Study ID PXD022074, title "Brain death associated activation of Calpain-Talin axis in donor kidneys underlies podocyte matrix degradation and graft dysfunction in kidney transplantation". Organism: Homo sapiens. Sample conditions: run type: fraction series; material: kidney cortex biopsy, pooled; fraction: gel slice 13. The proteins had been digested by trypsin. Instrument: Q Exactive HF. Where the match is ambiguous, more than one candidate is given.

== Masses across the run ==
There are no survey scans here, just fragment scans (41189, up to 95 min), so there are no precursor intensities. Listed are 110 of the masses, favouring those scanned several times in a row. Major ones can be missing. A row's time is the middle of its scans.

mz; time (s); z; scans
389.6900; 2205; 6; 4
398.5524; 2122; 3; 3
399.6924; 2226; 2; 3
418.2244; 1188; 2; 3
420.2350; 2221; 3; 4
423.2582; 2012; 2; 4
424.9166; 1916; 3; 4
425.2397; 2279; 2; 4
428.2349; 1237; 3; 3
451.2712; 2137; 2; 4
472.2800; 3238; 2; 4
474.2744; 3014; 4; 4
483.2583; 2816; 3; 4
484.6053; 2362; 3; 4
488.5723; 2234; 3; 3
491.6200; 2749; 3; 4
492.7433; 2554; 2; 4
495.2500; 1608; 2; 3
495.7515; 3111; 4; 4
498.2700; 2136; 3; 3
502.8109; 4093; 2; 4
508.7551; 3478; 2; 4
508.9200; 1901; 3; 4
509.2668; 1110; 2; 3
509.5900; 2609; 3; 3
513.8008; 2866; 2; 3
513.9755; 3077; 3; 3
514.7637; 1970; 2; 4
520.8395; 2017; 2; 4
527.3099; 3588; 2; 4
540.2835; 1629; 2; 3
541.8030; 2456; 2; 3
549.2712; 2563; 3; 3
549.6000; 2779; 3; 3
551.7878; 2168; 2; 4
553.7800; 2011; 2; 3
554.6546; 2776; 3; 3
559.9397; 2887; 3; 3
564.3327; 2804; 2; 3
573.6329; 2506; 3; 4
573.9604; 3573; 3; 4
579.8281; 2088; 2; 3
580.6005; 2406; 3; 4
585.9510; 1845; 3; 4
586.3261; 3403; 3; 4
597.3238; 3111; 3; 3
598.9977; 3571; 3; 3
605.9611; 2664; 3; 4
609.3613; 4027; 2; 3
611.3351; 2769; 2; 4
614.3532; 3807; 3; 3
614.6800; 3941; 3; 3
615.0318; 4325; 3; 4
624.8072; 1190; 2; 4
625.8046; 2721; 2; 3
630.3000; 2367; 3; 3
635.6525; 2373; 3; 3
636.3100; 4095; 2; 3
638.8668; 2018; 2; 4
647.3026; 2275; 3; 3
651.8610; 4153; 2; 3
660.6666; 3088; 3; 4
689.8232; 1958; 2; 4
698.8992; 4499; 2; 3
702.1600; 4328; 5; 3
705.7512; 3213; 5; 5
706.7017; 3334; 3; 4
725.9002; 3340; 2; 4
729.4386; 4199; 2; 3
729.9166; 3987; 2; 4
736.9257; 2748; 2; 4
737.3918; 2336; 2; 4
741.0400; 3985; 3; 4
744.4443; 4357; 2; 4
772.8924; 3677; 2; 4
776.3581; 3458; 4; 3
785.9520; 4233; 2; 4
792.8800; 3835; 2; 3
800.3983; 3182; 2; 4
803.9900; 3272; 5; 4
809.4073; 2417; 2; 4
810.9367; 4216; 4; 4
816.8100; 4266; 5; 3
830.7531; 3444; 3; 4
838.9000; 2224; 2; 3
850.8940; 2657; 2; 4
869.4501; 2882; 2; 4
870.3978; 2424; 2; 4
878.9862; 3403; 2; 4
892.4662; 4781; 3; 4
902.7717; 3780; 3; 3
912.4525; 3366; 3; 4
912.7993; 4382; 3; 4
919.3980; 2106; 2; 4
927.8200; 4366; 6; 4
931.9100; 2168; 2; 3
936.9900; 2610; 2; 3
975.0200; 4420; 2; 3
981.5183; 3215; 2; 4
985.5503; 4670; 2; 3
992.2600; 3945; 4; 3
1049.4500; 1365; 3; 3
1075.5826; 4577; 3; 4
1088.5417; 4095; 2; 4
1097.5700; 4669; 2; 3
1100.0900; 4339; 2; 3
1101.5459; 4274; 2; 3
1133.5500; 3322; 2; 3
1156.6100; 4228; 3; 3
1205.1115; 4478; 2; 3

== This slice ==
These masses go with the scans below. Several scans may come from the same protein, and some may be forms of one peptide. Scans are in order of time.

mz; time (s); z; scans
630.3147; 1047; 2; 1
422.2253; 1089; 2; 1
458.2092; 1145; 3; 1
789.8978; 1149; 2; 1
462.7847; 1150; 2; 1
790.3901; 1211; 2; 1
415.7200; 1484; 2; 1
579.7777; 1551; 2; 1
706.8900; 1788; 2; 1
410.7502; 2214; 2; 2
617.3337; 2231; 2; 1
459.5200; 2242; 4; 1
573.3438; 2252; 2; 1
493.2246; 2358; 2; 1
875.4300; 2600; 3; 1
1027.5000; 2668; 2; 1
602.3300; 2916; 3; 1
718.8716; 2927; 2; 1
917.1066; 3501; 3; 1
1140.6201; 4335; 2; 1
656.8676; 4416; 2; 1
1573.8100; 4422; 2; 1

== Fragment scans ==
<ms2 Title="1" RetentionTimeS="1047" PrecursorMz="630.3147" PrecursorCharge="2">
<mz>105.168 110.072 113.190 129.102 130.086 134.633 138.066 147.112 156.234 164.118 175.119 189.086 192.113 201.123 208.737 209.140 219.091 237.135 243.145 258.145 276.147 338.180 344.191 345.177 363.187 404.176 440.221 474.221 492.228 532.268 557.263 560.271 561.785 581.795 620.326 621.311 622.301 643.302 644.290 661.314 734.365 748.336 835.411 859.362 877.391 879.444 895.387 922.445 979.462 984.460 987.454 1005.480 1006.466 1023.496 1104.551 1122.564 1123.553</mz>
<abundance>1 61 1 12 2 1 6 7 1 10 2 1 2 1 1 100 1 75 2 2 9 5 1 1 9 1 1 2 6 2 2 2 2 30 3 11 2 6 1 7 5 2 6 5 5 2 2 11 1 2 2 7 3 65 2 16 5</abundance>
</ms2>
Candidate: HVTSTNKESEK
Estimated confidence: 0.99
From: Tubulointerstitial nephritis antigen (TINAG, Q9UJW2)
Fragment ions: 147.11 y1+ +K, 363.19 y3+ +SE, 492.23 y4+ +E, 620.33 y5+ +K, 734.37 y6+ +N, 835.41 y7+ +T, 922.45 y8+ +S, 1023.50 y9+ +T, 1122.56 y10+ +V, 561.79 y10++, 237.14 b2+ +HV, 338.18 b3+ +T, 984.46 b9+, 557.26 b10++ +E, 129.10 y1-H2O+, 130.09 y1-NH3+, 258.15 y2-H2O+, 345.18 y3-H2O+, 474.22 y4-H2O+, 1005.48 y9-H2O+, 1006.47 y9-NH3+, 1104.55 y10-H2O+, 622.30 b6-H2O+, 879.44 b8-H2O+, 440.22 b8-H2O++, 209.14 a2+, 621.31 prec-H2O++, 189.09 int(TS), 201.12 int(VT), 243.15 int(NK), 344.19 int(TNK), 404.18 int(TSTN), 110.07 immonium H

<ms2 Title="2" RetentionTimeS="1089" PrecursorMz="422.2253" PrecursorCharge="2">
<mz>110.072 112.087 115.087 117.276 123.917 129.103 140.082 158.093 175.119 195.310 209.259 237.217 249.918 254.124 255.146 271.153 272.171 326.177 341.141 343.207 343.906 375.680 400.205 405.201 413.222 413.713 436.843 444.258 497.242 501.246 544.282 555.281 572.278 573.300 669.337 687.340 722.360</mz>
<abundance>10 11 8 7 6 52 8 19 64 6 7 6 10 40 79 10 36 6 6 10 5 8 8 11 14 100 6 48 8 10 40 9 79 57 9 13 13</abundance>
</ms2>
Candidate: NRETAPR
Estimated confidence: 0.99
From: Ataxin-10 (ATXN10, Q9UBB4)
Fragment ions: 175.12 y1+ +R, 272.17 y2+ +P, 343.21 y3+ +A, 444.26 y4+ +T, 573.30 y5+ +E, 271.15 b2+ +NR, 501.25 b4+ +ET, 572.28 b5+ +A, 669.34 b6+ +P, 158.09 y1-NH3+, 255.15 y2-NH3+, 326.18 y3-NH3+, 555.28 y5-H2O+, 254.12 b2-NH3+, 544.28 a5+, 413.22 prec-H2O++, 413.71 prec-NH3++, 112.09 immonium R-NH3

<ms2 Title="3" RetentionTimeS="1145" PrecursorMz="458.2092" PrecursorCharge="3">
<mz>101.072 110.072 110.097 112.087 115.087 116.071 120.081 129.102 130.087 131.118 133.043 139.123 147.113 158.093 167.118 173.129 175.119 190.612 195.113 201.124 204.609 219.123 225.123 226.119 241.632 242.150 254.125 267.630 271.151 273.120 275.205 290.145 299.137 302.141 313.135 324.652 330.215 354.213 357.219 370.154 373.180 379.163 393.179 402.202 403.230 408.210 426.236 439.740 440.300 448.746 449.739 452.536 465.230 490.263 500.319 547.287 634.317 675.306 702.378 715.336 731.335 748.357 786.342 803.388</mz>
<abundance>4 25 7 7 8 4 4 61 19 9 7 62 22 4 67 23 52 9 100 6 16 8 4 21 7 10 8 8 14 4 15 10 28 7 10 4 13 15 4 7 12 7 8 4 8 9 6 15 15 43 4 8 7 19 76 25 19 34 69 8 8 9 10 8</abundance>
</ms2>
Candidate: NRHGC(cam)NSGSIDR
Estimated confidence: 0.99
From: Tubulointerstitial nephritis antigen (TINAG, Q9UJW2)
Fragment ions: 175.12 y1+ +R, 290.15 y2+ +D, 403.23 y3+ +I, 490.26 y4+ +S, 547.29 y5+ +G, 634.32 y6+ +S, 748.36 y7+ +N, 271.15 b2+ +NR, 408.21 b3+ +H, 204.61 b3++, 465.23 b4+ +G, 313.14 b5++ +C(cam), 370.15 b6++ +N, 158.09 y1-NH3+, 273.12 y2-NH3+, 731.34 y7-NH3+, 254.13 b2-NH3+, 452.54 prec-NH3+++, 110.07 immonium H, 112.09 immonium R-NH3, 133.04 immonium C(cam)

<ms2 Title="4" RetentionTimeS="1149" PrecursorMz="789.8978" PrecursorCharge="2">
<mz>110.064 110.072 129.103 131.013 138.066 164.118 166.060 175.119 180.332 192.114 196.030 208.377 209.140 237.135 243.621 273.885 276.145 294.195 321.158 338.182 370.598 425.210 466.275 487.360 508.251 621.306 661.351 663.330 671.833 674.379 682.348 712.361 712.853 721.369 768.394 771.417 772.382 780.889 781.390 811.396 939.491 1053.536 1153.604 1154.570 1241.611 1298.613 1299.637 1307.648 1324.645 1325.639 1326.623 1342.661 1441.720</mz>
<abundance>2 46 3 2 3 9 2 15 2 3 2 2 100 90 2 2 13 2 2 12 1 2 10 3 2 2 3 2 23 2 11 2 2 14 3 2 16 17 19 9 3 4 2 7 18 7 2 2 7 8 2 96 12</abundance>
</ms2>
Relative to scan 1, the neutral mass is about 319.17 Da heavier. The peaks in common include scan 1's b2+ and b3+. Moved by the same mass: scan 1's y1+ to 466.28 (y3+ here), y3+ to 682.35 (y5+ here), y4+ to 811.40 (y6+ here), y5+ to 939.49 (y7+ here), y6+ to 1053.54 (y8+ here).
Candidate: HVTSTNKESEKYR
Estimated confidence: 0.99
From: Tubulointerstitial nephritis antigen (TINAG, Q9UJW2)
Fragment ions: 175.12 y1+ +R, 466.28 y3+ +KY, 682.35 y5+ +SE, 811.40 y6+ +E, 939.49 y7+ +K, 1053.54 y8+ +N, 1154.57 y9+ +T, 1342.66 y11+ +TS, 671.83 y11++, 1441.72 y12+ +V, 721.37 y12++, 237.14 b2+ +HV, 338.18 b3+ +T, 425.21 b4+ +S, 768.39 b7+ +TNK, 1241.61 b11+, 621.31 b11++, 321.16 y2-NH3+, 1324.65 y11-H2O+, 1325.64 y11-NH3+, 663.33 y11-NH3++, 712.36 y12-H2O++, 712.85 y12-NH3++, 508.25 b5-H2O+, 209.14 a2+, 780.89 prec-H2O++, 781.39 prec-NH3++, 110.07 immonium H

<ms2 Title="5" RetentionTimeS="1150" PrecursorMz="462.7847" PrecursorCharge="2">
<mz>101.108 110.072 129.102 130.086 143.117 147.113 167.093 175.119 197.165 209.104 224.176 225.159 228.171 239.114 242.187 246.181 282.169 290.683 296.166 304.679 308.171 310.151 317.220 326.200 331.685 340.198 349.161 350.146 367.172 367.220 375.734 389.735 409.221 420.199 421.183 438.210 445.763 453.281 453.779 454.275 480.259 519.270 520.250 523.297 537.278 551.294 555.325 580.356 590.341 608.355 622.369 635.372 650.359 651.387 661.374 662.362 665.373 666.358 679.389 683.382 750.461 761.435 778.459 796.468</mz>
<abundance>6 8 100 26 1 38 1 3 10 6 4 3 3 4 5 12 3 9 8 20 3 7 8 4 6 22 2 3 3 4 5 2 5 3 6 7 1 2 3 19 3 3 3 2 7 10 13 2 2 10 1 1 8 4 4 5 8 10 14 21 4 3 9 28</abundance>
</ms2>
Candidate: KLQTHAVK
Estimated confidence: 0.99
From: Tubulointerstitial nephritis antigen (TINAG, Q9UJW2)
Fragment ions: 147.11 y1+ +K, 246.18 y2+ +V, 317.22 y3+ +A, 454.28 y4+ +H, 555.33 y5+ +T, 683.38 y6+ +Q, 796.47 y7+ +L, 242.19 b2+ +KL, 608.36 b5+ +QTH, 304.68 b5++, 679.39 b6+ +A, 340.20 b6++, 778.46 b7+ +V, 389.74 b7++, 129.10 y1-H2O+, 130.09 y1-NH3+, 228.17 y2-H2O+, 665.37 y6-H2O+, 666.36 y6-NH3+, 224.18 b2-H2O+, 225.16 b2-NH3+, 453.28 b4-H2O+, 590.34 b5-H2O+, 296.17 b5-NH3++, 661.37 b6-H2O+, 662.36 b6-NH3+, 331.69 b6-NH3++, 761.44 b7-NH3+, 101.11 a1+, 580.36 a5+, 750.46 a7+, 453.78 prec-H2O++, 209.10 int(HA), 239.11 int(TH), 308.17 int(HAV), 310.15 int(THA), 349.16 int(QTH-H2O), 367.17 int(QTH), 409.22 int(THAV), 438.21 int(QTHA), 480.26 int(LQTH), 110.07 immonium H

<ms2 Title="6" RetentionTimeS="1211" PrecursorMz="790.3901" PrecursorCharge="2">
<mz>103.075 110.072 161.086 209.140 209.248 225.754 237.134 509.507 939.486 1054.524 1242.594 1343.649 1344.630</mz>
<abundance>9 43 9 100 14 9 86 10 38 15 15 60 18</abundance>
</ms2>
Compared with scan 4, the neutral mass is about 0.98 Da heavier. Recurring here: scan 4's b2+ and y7+. Shifted by that mass: that scan's b11+ to 1242.59, y8+ to 1054.52, y11+ to 1343.65.
Candidate: HVTSTN(deam)KESEKYR
Estimated confidence: 0.85
From: Tubulointerstitial nephritis antigen (TINAG, Q9UJW2)
Fragment ions: 939.49 y7+, 1054.52 y8+ +N(deam), 1343.65 y11+ +TST, 237.13 b2+ +HV, 1242.59 b11+, 209.14 a2+, 110.07 immonium H

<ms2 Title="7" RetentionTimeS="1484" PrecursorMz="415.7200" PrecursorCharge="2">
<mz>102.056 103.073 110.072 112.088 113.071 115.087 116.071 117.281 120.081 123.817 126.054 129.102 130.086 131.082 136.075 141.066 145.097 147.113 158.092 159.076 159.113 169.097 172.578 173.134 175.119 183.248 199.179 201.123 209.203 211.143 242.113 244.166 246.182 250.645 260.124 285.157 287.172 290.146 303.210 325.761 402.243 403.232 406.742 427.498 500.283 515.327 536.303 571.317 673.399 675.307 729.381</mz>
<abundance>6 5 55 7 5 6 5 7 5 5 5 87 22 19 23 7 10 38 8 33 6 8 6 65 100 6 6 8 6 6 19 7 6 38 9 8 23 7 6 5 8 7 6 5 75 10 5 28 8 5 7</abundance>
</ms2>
Candidate: TGTAPLDR
Estimated confidence: 0.90
From: Mitochondrial adenyl nucleotide antiporter SLC25A23 (SLC25A23, Q9BV35) (or a close relative)
Fragment ions: 175.12 y1+ +R, 290.15 y2+ +D, 403.23 y3+ +L, 500.28 y4+ +P, 250.65 y4++, 571.32 y5+ +A, 729.38 y7+ +GT, 159.08 b2+ +TG, 260.12 b3+ +T, 158.09 y1-NH3+, 141.07 b2-H2O+, 242.11 b3-H2O+, 131.08 a2+, 169.10 int(AP), 211.14 int(PL), 112.09 immonium R-NH3

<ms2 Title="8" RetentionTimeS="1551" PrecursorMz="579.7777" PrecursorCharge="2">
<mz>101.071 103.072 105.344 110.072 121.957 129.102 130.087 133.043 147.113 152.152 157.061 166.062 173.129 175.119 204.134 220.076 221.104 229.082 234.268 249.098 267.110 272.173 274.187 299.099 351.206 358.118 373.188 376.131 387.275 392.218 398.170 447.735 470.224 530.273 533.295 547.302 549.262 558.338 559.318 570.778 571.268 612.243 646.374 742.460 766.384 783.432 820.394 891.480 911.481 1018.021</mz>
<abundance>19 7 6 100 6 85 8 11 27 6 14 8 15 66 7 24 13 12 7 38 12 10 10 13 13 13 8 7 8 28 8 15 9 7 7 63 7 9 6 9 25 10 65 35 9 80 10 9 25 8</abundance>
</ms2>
Candidate: C(cam)SQHVC(cam)LVR
Estimated confidence: 0.99
From: Tubulointerstitial nephritis antigen (TINAG, Q9UJW2)
Fragment ions: 175.12 y1+ +R, 274.19 y2+ +V, 387.28 y3+ +L, 547.30 y4+ +C(cam), 646.37 y5+ +V, 783.43 y6+ +H, 392.22 y6++, 911.48 y7+ +Q, 376.13 b3+ +C(cam)SQ, 530.27 y4-NH3+, 447.74 y7-NH3++, 358.12 b3-H2O+, 133.04 a1+, 220.08 a2+, 570.78 prec-H2O++, 571.27 prec-NH3++, 373.19 int(VC(cam)L), 101.07 immonium Q, 110.07 immonium H

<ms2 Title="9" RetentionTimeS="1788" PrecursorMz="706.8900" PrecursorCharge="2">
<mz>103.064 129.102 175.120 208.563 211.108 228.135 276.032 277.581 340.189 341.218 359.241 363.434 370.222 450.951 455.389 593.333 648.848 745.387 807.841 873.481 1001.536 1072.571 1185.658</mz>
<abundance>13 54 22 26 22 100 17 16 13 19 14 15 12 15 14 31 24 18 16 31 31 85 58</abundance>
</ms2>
Candidate: VQLAQKEQELAR
Estimated confidence: 0.90
From: Kazrin (KAZN, Q674X7)
Fragment ions: 175.12 y1+ +R, 359.24 y3+ +LA, 745.39 y6+ +EQE, 873.48 y7+ +K, 1001.54 y8+ +Q, 1072.57 y9+ +A, 1185.66 y10+ +L, 593.33 y10++, 228.14 b2+ +VQ, 341.22 b3+ +L, 648.85 y11-NH3++, 211.11 b2-NH3+

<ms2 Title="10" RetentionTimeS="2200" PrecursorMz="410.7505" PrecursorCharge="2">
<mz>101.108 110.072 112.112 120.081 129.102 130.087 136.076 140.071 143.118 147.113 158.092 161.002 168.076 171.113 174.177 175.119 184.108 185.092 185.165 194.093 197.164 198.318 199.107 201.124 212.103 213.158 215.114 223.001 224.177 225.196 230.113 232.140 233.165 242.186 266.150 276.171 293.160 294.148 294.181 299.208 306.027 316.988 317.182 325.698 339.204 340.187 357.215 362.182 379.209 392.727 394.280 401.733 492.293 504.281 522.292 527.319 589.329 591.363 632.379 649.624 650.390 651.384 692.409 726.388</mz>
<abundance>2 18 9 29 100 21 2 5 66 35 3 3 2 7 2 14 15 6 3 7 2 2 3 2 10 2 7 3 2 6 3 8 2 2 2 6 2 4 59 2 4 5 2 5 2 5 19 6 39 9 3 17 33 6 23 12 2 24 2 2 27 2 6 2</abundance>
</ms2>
Candidate: GIKLDFK
Estimated confidence: 0.45
Fragment ions: 147.11 y1+ +K, 294.18 y2+ +F, 522.29 y4+ +LD, 650.39 y5+ +K, 325.70 y5++, 171.11 b2+ +GI, 299.21 b3+ +K, 527.32 b5+ +LD, 129.10 y1-H2O+, 130.09 y1-NH3+, 276.17 y2-H2O+, 504.28 y4-H2O+, 632.38 y5-H2O+, 317.18 y5-NH3++, 394.28 b4-H2O+, 143.12 a2+, 242.19 int(IK), 357.22 int(KLD), 101.11 immonium K, 120.08 immonium F

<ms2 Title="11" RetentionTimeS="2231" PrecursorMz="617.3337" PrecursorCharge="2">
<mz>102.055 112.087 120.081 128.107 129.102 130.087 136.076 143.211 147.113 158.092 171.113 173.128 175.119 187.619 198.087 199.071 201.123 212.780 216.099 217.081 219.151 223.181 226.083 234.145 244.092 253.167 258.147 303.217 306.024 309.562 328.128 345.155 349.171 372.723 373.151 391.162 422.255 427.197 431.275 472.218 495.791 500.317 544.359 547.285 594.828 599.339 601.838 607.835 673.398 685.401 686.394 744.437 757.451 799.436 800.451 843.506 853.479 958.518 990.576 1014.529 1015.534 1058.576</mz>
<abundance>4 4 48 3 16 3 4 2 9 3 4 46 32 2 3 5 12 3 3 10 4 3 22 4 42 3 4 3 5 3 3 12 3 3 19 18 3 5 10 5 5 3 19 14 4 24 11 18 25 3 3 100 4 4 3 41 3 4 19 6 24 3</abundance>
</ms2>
Candidate: ENFVAEIQKR
Estimated confidence: 0.99
From: Histidine--tRNA ligase, mitochondrial (HARS2, P49590)
Fragment ions: 175.12 y1+ +R, 303.22 y2+ +K, 431.28 y3+ +Q, 544.36 y4+ +I, 673.40 y5+ +E, 744.44 y6+ +A, 372.72 y6++, 843.51 y7+ +V, 422.26 y7++, 990.58 y8+ +F, 495.79 y8++, 244.09 b2+ +EN, 391.16 b3+ +F, 158.09 y1-NH3+, 226.08 b2-H2O+, 373.15 b3-H2O+, 472.22 b4-H2O+, 102.06 a1+, 216.10 a2+, 171.11 int(VA), 112.09 immonium R-NH3, 120.08 immonium F

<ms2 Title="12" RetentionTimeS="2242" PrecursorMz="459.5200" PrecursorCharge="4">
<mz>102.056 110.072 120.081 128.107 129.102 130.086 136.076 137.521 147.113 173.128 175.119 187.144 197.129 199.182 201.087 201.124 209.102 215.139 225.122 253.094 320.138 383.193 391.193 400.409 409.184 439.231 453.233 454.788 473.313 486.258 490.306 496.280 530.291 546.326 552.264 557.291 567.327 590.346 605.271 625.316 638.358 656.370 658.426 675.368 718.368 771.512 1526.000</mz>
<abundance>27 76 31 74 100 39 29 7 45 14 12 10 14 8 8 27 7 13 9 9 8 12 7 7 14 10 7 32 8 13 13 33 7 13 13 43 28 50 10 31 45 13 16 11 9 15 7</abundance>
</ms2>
Candidate: KLDEAVAEAHLGKLNVK
Estimated confidence: 0.90
From: Adenosylhomocysteinase (AHCY, P23526)
Fragment ions: 147.11 y1+ +K, 473.31 y4+ +LNV, 658.43 y6+ +GK, 771.51 y7+ +L, 454.79 y8++ +H, 490.31 y9++ +A, 590.35 y11++ +AE, 486.26 b4+, 557.29 b5+ +A, 656.37 b6+ +V, 129.10 y1-H2O+, 130.09 y1-NH3+, 638.36 b6-H2O+, 409.18 int(AEAH), 102.06 immonium E, 110.07 immonium H

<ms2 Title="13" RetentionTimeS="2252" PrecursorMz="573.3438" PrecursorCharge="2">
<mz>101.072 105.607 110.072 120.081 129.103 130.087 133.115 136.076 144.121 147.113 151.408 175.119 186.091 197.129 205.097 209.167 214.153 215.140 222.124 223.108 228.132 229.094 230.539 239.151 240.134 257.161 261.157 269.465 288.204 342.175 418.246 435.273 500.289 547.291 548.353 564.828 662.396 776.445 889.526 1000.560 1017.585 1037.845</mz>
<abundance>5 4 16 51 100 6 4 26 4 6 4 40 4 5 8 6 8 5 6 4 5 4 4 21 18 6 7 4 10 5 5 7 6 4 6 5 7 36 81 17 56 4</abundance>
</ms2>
Candidate: KQINNIFLR
Estimated confidence: 0.99
From: Serine/threonine-protein phosphatase 2A 56 kDa regulatory subunit epsilon isoform (PPP2R5E, Q16537) (or a close relative)
Fragment ions: 175.12 y1+ +R, 288.20 y2+ +L, 435.27 y3+ +F, 548.35 y4+ +I, 662.40 y5+ +N, 776.45 y6+ +N, 889.53 y7+ +I, 1017.59 y8+ +Q, 257.16 b2+ +KQ, 418.25 y3-NH3+, 1000.56 y8-NH3+, 239.15 b2-H2O+, 240.13 b2-NH3+, 564.83 prec-NH3++, 229.09 int(NN), 342.18 int(INN), 101.07 immonium Q, 120.08 immonium F

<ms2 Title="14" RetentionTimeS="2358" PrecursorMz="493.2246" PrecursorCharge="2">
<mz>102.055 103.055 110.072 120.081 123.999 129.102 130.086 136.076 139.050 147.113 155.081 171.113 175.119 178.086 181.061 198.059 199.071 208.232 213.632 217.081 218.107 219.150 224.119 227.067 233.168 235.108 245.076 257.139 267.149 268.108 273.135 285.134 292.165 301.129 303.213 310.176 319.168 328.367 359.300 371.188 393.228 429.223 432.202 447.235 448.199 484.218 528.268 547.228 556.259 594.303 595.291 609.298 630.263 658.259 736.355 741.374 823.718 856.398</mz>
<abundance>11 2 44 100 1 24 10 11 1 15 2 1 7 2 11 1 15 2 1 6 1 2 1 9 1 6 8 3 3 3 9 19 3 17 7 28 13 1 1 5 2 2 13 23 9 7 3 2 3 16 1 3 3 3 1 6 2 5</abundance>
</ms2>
Candidate: EDFFHYK
Estimated confidence: 0.99
From: Tubulointerstitial nephritis antigen (TINAG, Q9UJW2)
Fragment ions: 147.11 y1+ +K, 310.18 y2+ +Y, 447.24 y3+ +H, 594.30 y4+ +F, 741.37 y5+ +F, 371.19 y5++, 856.40 y6+ +D, 245.08 b2+ +ED, 129.10 y1-H2O+, 130.09 y1-NH3+, 292.17 y2-H2O+, 429.22 y3-H2O+, 227.07 b2-H2O+, 658.26 b5-H2O+, 102.06 a1+, 217.08 a2+, 484.22 prec-H2O++, 257.14 int(FH-CO), 273.14 int(HY-CO), 285.13 int(FH), 301.13 int(HY), 432.20 int(FFH), 448.20 int(FHY), 547.23 int(DFFH), 110.07 immonium H, 120.08 immonium F, 136.08 immonium Y

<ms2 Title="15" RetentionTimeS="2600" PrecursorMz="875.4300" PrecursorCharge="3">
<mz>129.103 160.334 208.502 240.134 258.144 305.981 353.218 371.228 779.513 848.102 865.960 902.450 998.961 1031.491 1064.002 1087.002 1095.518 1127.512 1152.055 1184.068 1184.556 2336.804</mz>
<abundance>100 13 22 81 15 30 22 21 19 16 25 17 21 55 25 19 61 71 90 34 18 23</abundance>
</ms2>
Candidate: EKLQEEM(ox)LQREEAENTLQSFR
Estimated confidence: 0.35
From: Vimentin (VIM, P08670), if the peptide is right
Fragment ions: 998.96 y16++, 1127.51 y18++ +QE, 1184.07 y19++ +L, 258.14 b2+ +EK, 371.23 b3+ +L, 1152.06 b19++, 1095.52 y18-CH4SO++, 240.13 b2-H2O+, 353.22 b3-H2O+

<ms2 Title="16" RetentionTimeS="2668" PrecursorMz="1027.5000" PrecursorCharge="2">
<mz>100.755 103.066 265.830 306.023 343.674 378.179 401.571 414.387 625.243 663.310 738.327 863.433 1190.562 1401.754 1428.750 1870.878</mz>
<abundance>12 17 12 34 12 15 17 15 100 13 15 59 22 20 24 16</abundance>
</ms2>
Candidate: GRYTANLSPQNLISC(cam)C(cam)AK at M+1
Estimated confidence: 0.90
From: Tubulointerstitial nephritis antigen (TINAG, Q9UJW2)
Fragment ions: 378.18 y3+ +C(cam)AK, 625.24 y5+ +SC(cam), 738.33 y6+ +I, 1190.56 y10+, 663.31 b6+, 863.43 b8+ +LS, 1428.75 b13+

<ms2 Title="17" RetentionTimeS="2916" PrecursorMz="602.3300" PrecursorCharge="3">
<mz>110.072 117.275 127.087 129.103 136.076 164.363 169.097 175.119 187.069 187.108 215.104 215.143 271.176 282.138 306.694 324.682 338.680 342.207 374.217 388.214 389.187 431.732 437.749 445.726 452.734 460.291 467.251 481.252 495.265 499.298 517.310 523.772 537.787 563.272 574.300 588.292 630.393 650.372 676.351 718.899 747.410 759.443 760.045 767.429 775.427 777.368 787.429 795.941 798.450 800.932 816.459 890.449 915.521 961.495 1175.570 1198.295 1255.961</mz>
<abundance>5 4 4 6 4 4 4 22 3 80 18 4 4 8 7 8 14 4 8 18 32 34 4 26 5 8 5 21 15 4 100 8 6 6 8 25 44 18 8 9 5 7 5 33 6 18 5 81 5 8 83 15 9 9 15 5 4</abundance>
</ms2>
Candidate: DVGPHRDLVGELGTALR
Estimated confidence: 0.99
From: Tissue alpha-L-fucosidase (FUCA1, P04066)
Fragment ions: 175.12 y1+ +R, 460.29 y4+ +TAL, 517.31 y5+ +G, 630.39 y6+ +L, 759.44 y7+ +E, 816.46 y8+ +G, 915.52 y9+ +V, 650.37 y12++ +RDL, 718.90 y13++ +H, 767.43 y14++ +P, 795.94 y15++ +G, 215.10 b2+ +DV, 777.37 b7+, 389.19 b7++, 890.45 b8+ +L, 445.73 b8++, 495.27 b9++ +V, 523.77 b10++ +G, 1175.57 b11+ +E, 588.29 b11++, 271.18 y2-NH3+, 342.21 y3-NH3+, 499.30 y5-H2O+, 306.69 y6-H2O++, 798.45 y8-H2O+, 787.43 y15-NH3++, 187.11 a2+, 110.07 immonium H

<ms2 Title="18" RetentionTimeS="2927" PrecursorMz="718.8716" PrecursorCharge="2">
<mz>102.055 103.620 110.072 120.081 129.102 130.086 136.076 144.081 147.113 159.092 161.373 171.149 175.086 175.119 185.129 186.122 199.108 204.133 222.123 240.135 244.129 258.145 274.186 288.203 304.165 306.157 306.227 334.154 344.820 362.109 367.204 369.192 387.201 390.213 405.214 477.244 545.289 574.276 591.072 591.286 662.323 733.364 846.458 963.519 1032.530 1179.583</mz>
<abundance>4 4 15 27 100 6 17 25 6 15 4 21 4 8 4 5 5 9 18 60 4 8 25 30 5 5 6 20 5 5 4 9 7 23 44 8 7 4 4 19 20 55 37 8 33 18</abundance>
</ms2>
Candidate: EKFWIAANSWGK
Estimated confidence: 0.99
From: Tubulointerstitial nephritis antigen (TINAG, Q9UJW2)
Fragment ions: 147.11 y1+ +K, 204.13 y2+ +G, 390.21 y3+ +W, 477.24 y4+ +S, 662.32 y6+ +AN, 733.36 y7+ +A, 1032.53 y9+ +WI, 1179.58 y10+ +F, 258.15 b2+ +EK, 405.21 b3+ +F, 591.29 b4+ +W, 846.46 b7+ +IAA, 129.10 y1-H2O+, 130.09 y1-NH3+, 186.12 y2-H2O+, 240.14 b2-H2O+, 387.20 b3-H2O+, 574.28 b4-NH3+, 102.06 a1+, 185.13 int(IA), 306.16 int(FW-CO), 334.15 int(FW), 120.08 immonium F, 159.09 immonium W

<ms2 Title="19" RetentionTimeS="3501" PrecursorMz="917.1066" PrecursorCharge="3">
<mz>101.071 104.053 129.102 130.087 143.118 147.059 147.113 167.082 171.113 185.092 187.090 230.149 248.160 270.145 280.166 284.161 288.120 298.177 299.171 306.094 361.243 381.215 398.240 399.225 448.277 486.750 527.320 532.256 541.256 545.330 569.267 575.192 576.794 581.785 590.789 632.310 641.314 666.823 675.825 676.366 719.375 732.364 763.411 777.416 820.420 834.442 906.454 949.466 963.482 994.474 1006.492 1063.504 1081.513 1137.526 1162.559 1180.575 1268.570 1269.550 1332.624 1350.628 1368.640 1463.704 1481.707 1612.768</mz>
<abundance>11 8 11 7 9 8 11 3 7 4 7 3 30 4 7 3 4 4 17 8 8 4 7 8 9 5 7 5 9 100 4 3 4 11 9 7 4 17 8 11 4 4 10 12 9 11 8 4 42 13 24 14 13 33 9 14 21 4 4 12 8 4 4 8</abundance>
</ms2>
Candidate: TGNTYSRNNVSSVSTTGTATDLESSAK at M+1
Estimated confidence: 0.50
From: Histone-lysine N-methyltransferase 2A (KMT2A, Q03164), if the peptide is right
Fragment ions: 147.11 y1+ +K, 1180.58 y12+, 590.79 y12++, 641.31 y13++ +T, 1368.64 y14+ +S, 129.10 y1-H2O+, 130.09 y1-NH3+, 1162.56 y12-H2O+, 581.79 y12-H2O++, 632.31 y13-H2O++, 1350.63 y14-H2O+, 675.83 y14-H2O++

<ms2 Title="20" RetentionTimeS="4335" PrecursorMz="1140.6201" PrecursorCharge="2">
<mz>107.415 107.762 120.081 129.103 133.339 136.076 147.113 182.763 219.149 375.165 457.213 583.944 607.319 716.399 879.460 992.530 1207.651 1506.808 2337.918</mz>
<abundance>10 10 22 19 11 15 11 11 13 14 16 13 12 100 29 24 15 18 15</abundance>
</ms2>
Candidate: FVAGSLAGATAQTIIYPMEVLK
Estimated confidence: 0.60
From: Mitochondrial adenyl nucleotide antiporter SLC25A23 (SLC25A23, Q9BV35), if the peptide is right
Fragment ions: 147.11 y1+ +K, 716.40 y6+, 879.46 y7+ +Y, 992.53 y8+ +I, 1506.81 y13+, 129.10 y1-H2O+, 219.15 a2+, 120.08 immonium F, 136.08 immonium Y

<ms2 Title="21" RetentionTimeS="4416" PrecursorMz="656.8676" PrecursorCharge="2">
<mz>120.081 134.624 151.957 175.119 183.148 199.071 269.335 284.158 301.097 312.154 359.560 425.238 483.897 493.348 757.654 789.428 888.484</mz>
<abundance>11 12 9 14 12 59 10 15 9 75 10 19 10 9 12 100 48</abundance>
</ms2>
Candidate: (+26)-DGLIVPIFQER
Estimated confidence: 0.85
From: Tissue alpha-L-fucosidase (FUCA1, P04066)
Fragment ions: 175.12 y1+ +R, 789.43 y6+, 888.48 y7+ +V, 199.07 b2+ +(+26)-DG, 312.15 b3+ +L, 425.24 b4+ +I, 284.16 a3+, 120.08 immonium F

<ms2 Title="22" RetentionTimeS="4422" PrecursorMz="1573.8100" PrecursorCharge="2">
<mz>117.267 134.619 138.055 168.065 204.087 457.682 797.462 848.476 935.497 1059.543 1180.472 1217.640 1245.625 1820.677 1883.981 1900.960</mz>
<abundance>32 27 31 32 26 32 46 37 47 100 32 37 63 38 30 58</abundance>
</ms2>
Candidate: GSAVYAIFLHWPENGVLNLESPITTSTTK at M+1
Estimated confidence: 0.60
From: Tissue alpha-L-fucosidase (FUCA1, P04066), if the peptide is right
Fragment ions: 848.48 y8+, 935.50 y9+ +S, 1900.96 y18+, 1059.54 b10+, 1245.63 b11+ +W, 1883.98 y18-NH3+

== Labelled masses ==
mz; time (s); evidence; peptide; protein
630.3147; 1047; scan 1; HVTSTNKESEK; TINAG
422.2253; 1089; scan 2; NRETAPR; ATXN10
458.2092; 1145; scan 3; NRHGC(cam)NSGSIDR; TINAG
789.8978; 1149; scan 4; HVTSTNKESEKYR; TINAG
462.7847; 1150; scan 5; KLQTHAVK; TINAG
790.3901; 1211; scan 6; HVTSTN(deam)KESEKYR; TINAG
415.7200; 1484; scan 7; TGTAPLDR; SLC25A23 (or a close relative)
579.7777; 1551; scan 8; C(cam)SQHVC(cam)LVR; TINAG
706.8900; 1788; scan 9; VQLAQKEQELAR; KAZN
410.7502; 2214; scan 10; GIKLDFK (only a guess); -
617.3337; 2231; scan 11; ENFVAEIQKR; HARS2
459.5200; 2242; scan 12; KLDEAVAEAHLGKLNVK; AHCY
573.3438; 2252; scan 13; KQINNIFLR; PPP2R5E (or a close relative)
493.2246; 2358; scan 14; EDFFHYK; TINAG
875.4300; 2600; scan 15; EKLQEEM(ox)LQREEAENTLQSFR (only a guess); VIM, if the peptide is right
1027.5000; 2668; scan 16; GRYTANLSPQNLISC(cam)C(cam)AK at M+1; TINAG
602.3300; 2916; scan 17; DVGPHRDLVGELGTALR; FUCA1
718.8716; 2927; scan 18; EKFWIAANSWGK; TINAG
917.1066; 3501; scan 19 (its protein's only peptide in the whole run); TGNTYSRNNVSSVSTTGTATDLESSAK at M+1 (only a guess); KMT2A, if the peptide is right (rests on one peptide)
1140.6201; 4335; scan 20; FVAGSLAGATAQTIIYPMEVLK (uncertain); SLC25A23, if the peptide is right
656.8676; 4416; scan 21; (+26)-DGLIVPIFQER; FUCA1
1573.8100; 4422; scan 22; GSAVYAIFLHWPENGVLNLESPITTSTTK at M+1 (uncertain); FUCA1, if the peptide is right

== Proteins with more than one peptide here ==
- Scans 1, 3, 4, 5, 6, 8, 14, 16 and 18: 8 peptides of Tubulointerstitial nephritis antigen (TINAG, Q9UJW2). These scans cover residues 149-157, 262-291, 382-388, 394-414 and 429-440 of its 476 residues.
- Scans 17 and 21: 2 peptides of Tissue alpha-L-fucosidase (FUCA1, P04066). These scans cover residues 157-173 and 344-354 of its 466 residues. Scan 22 may belong here too.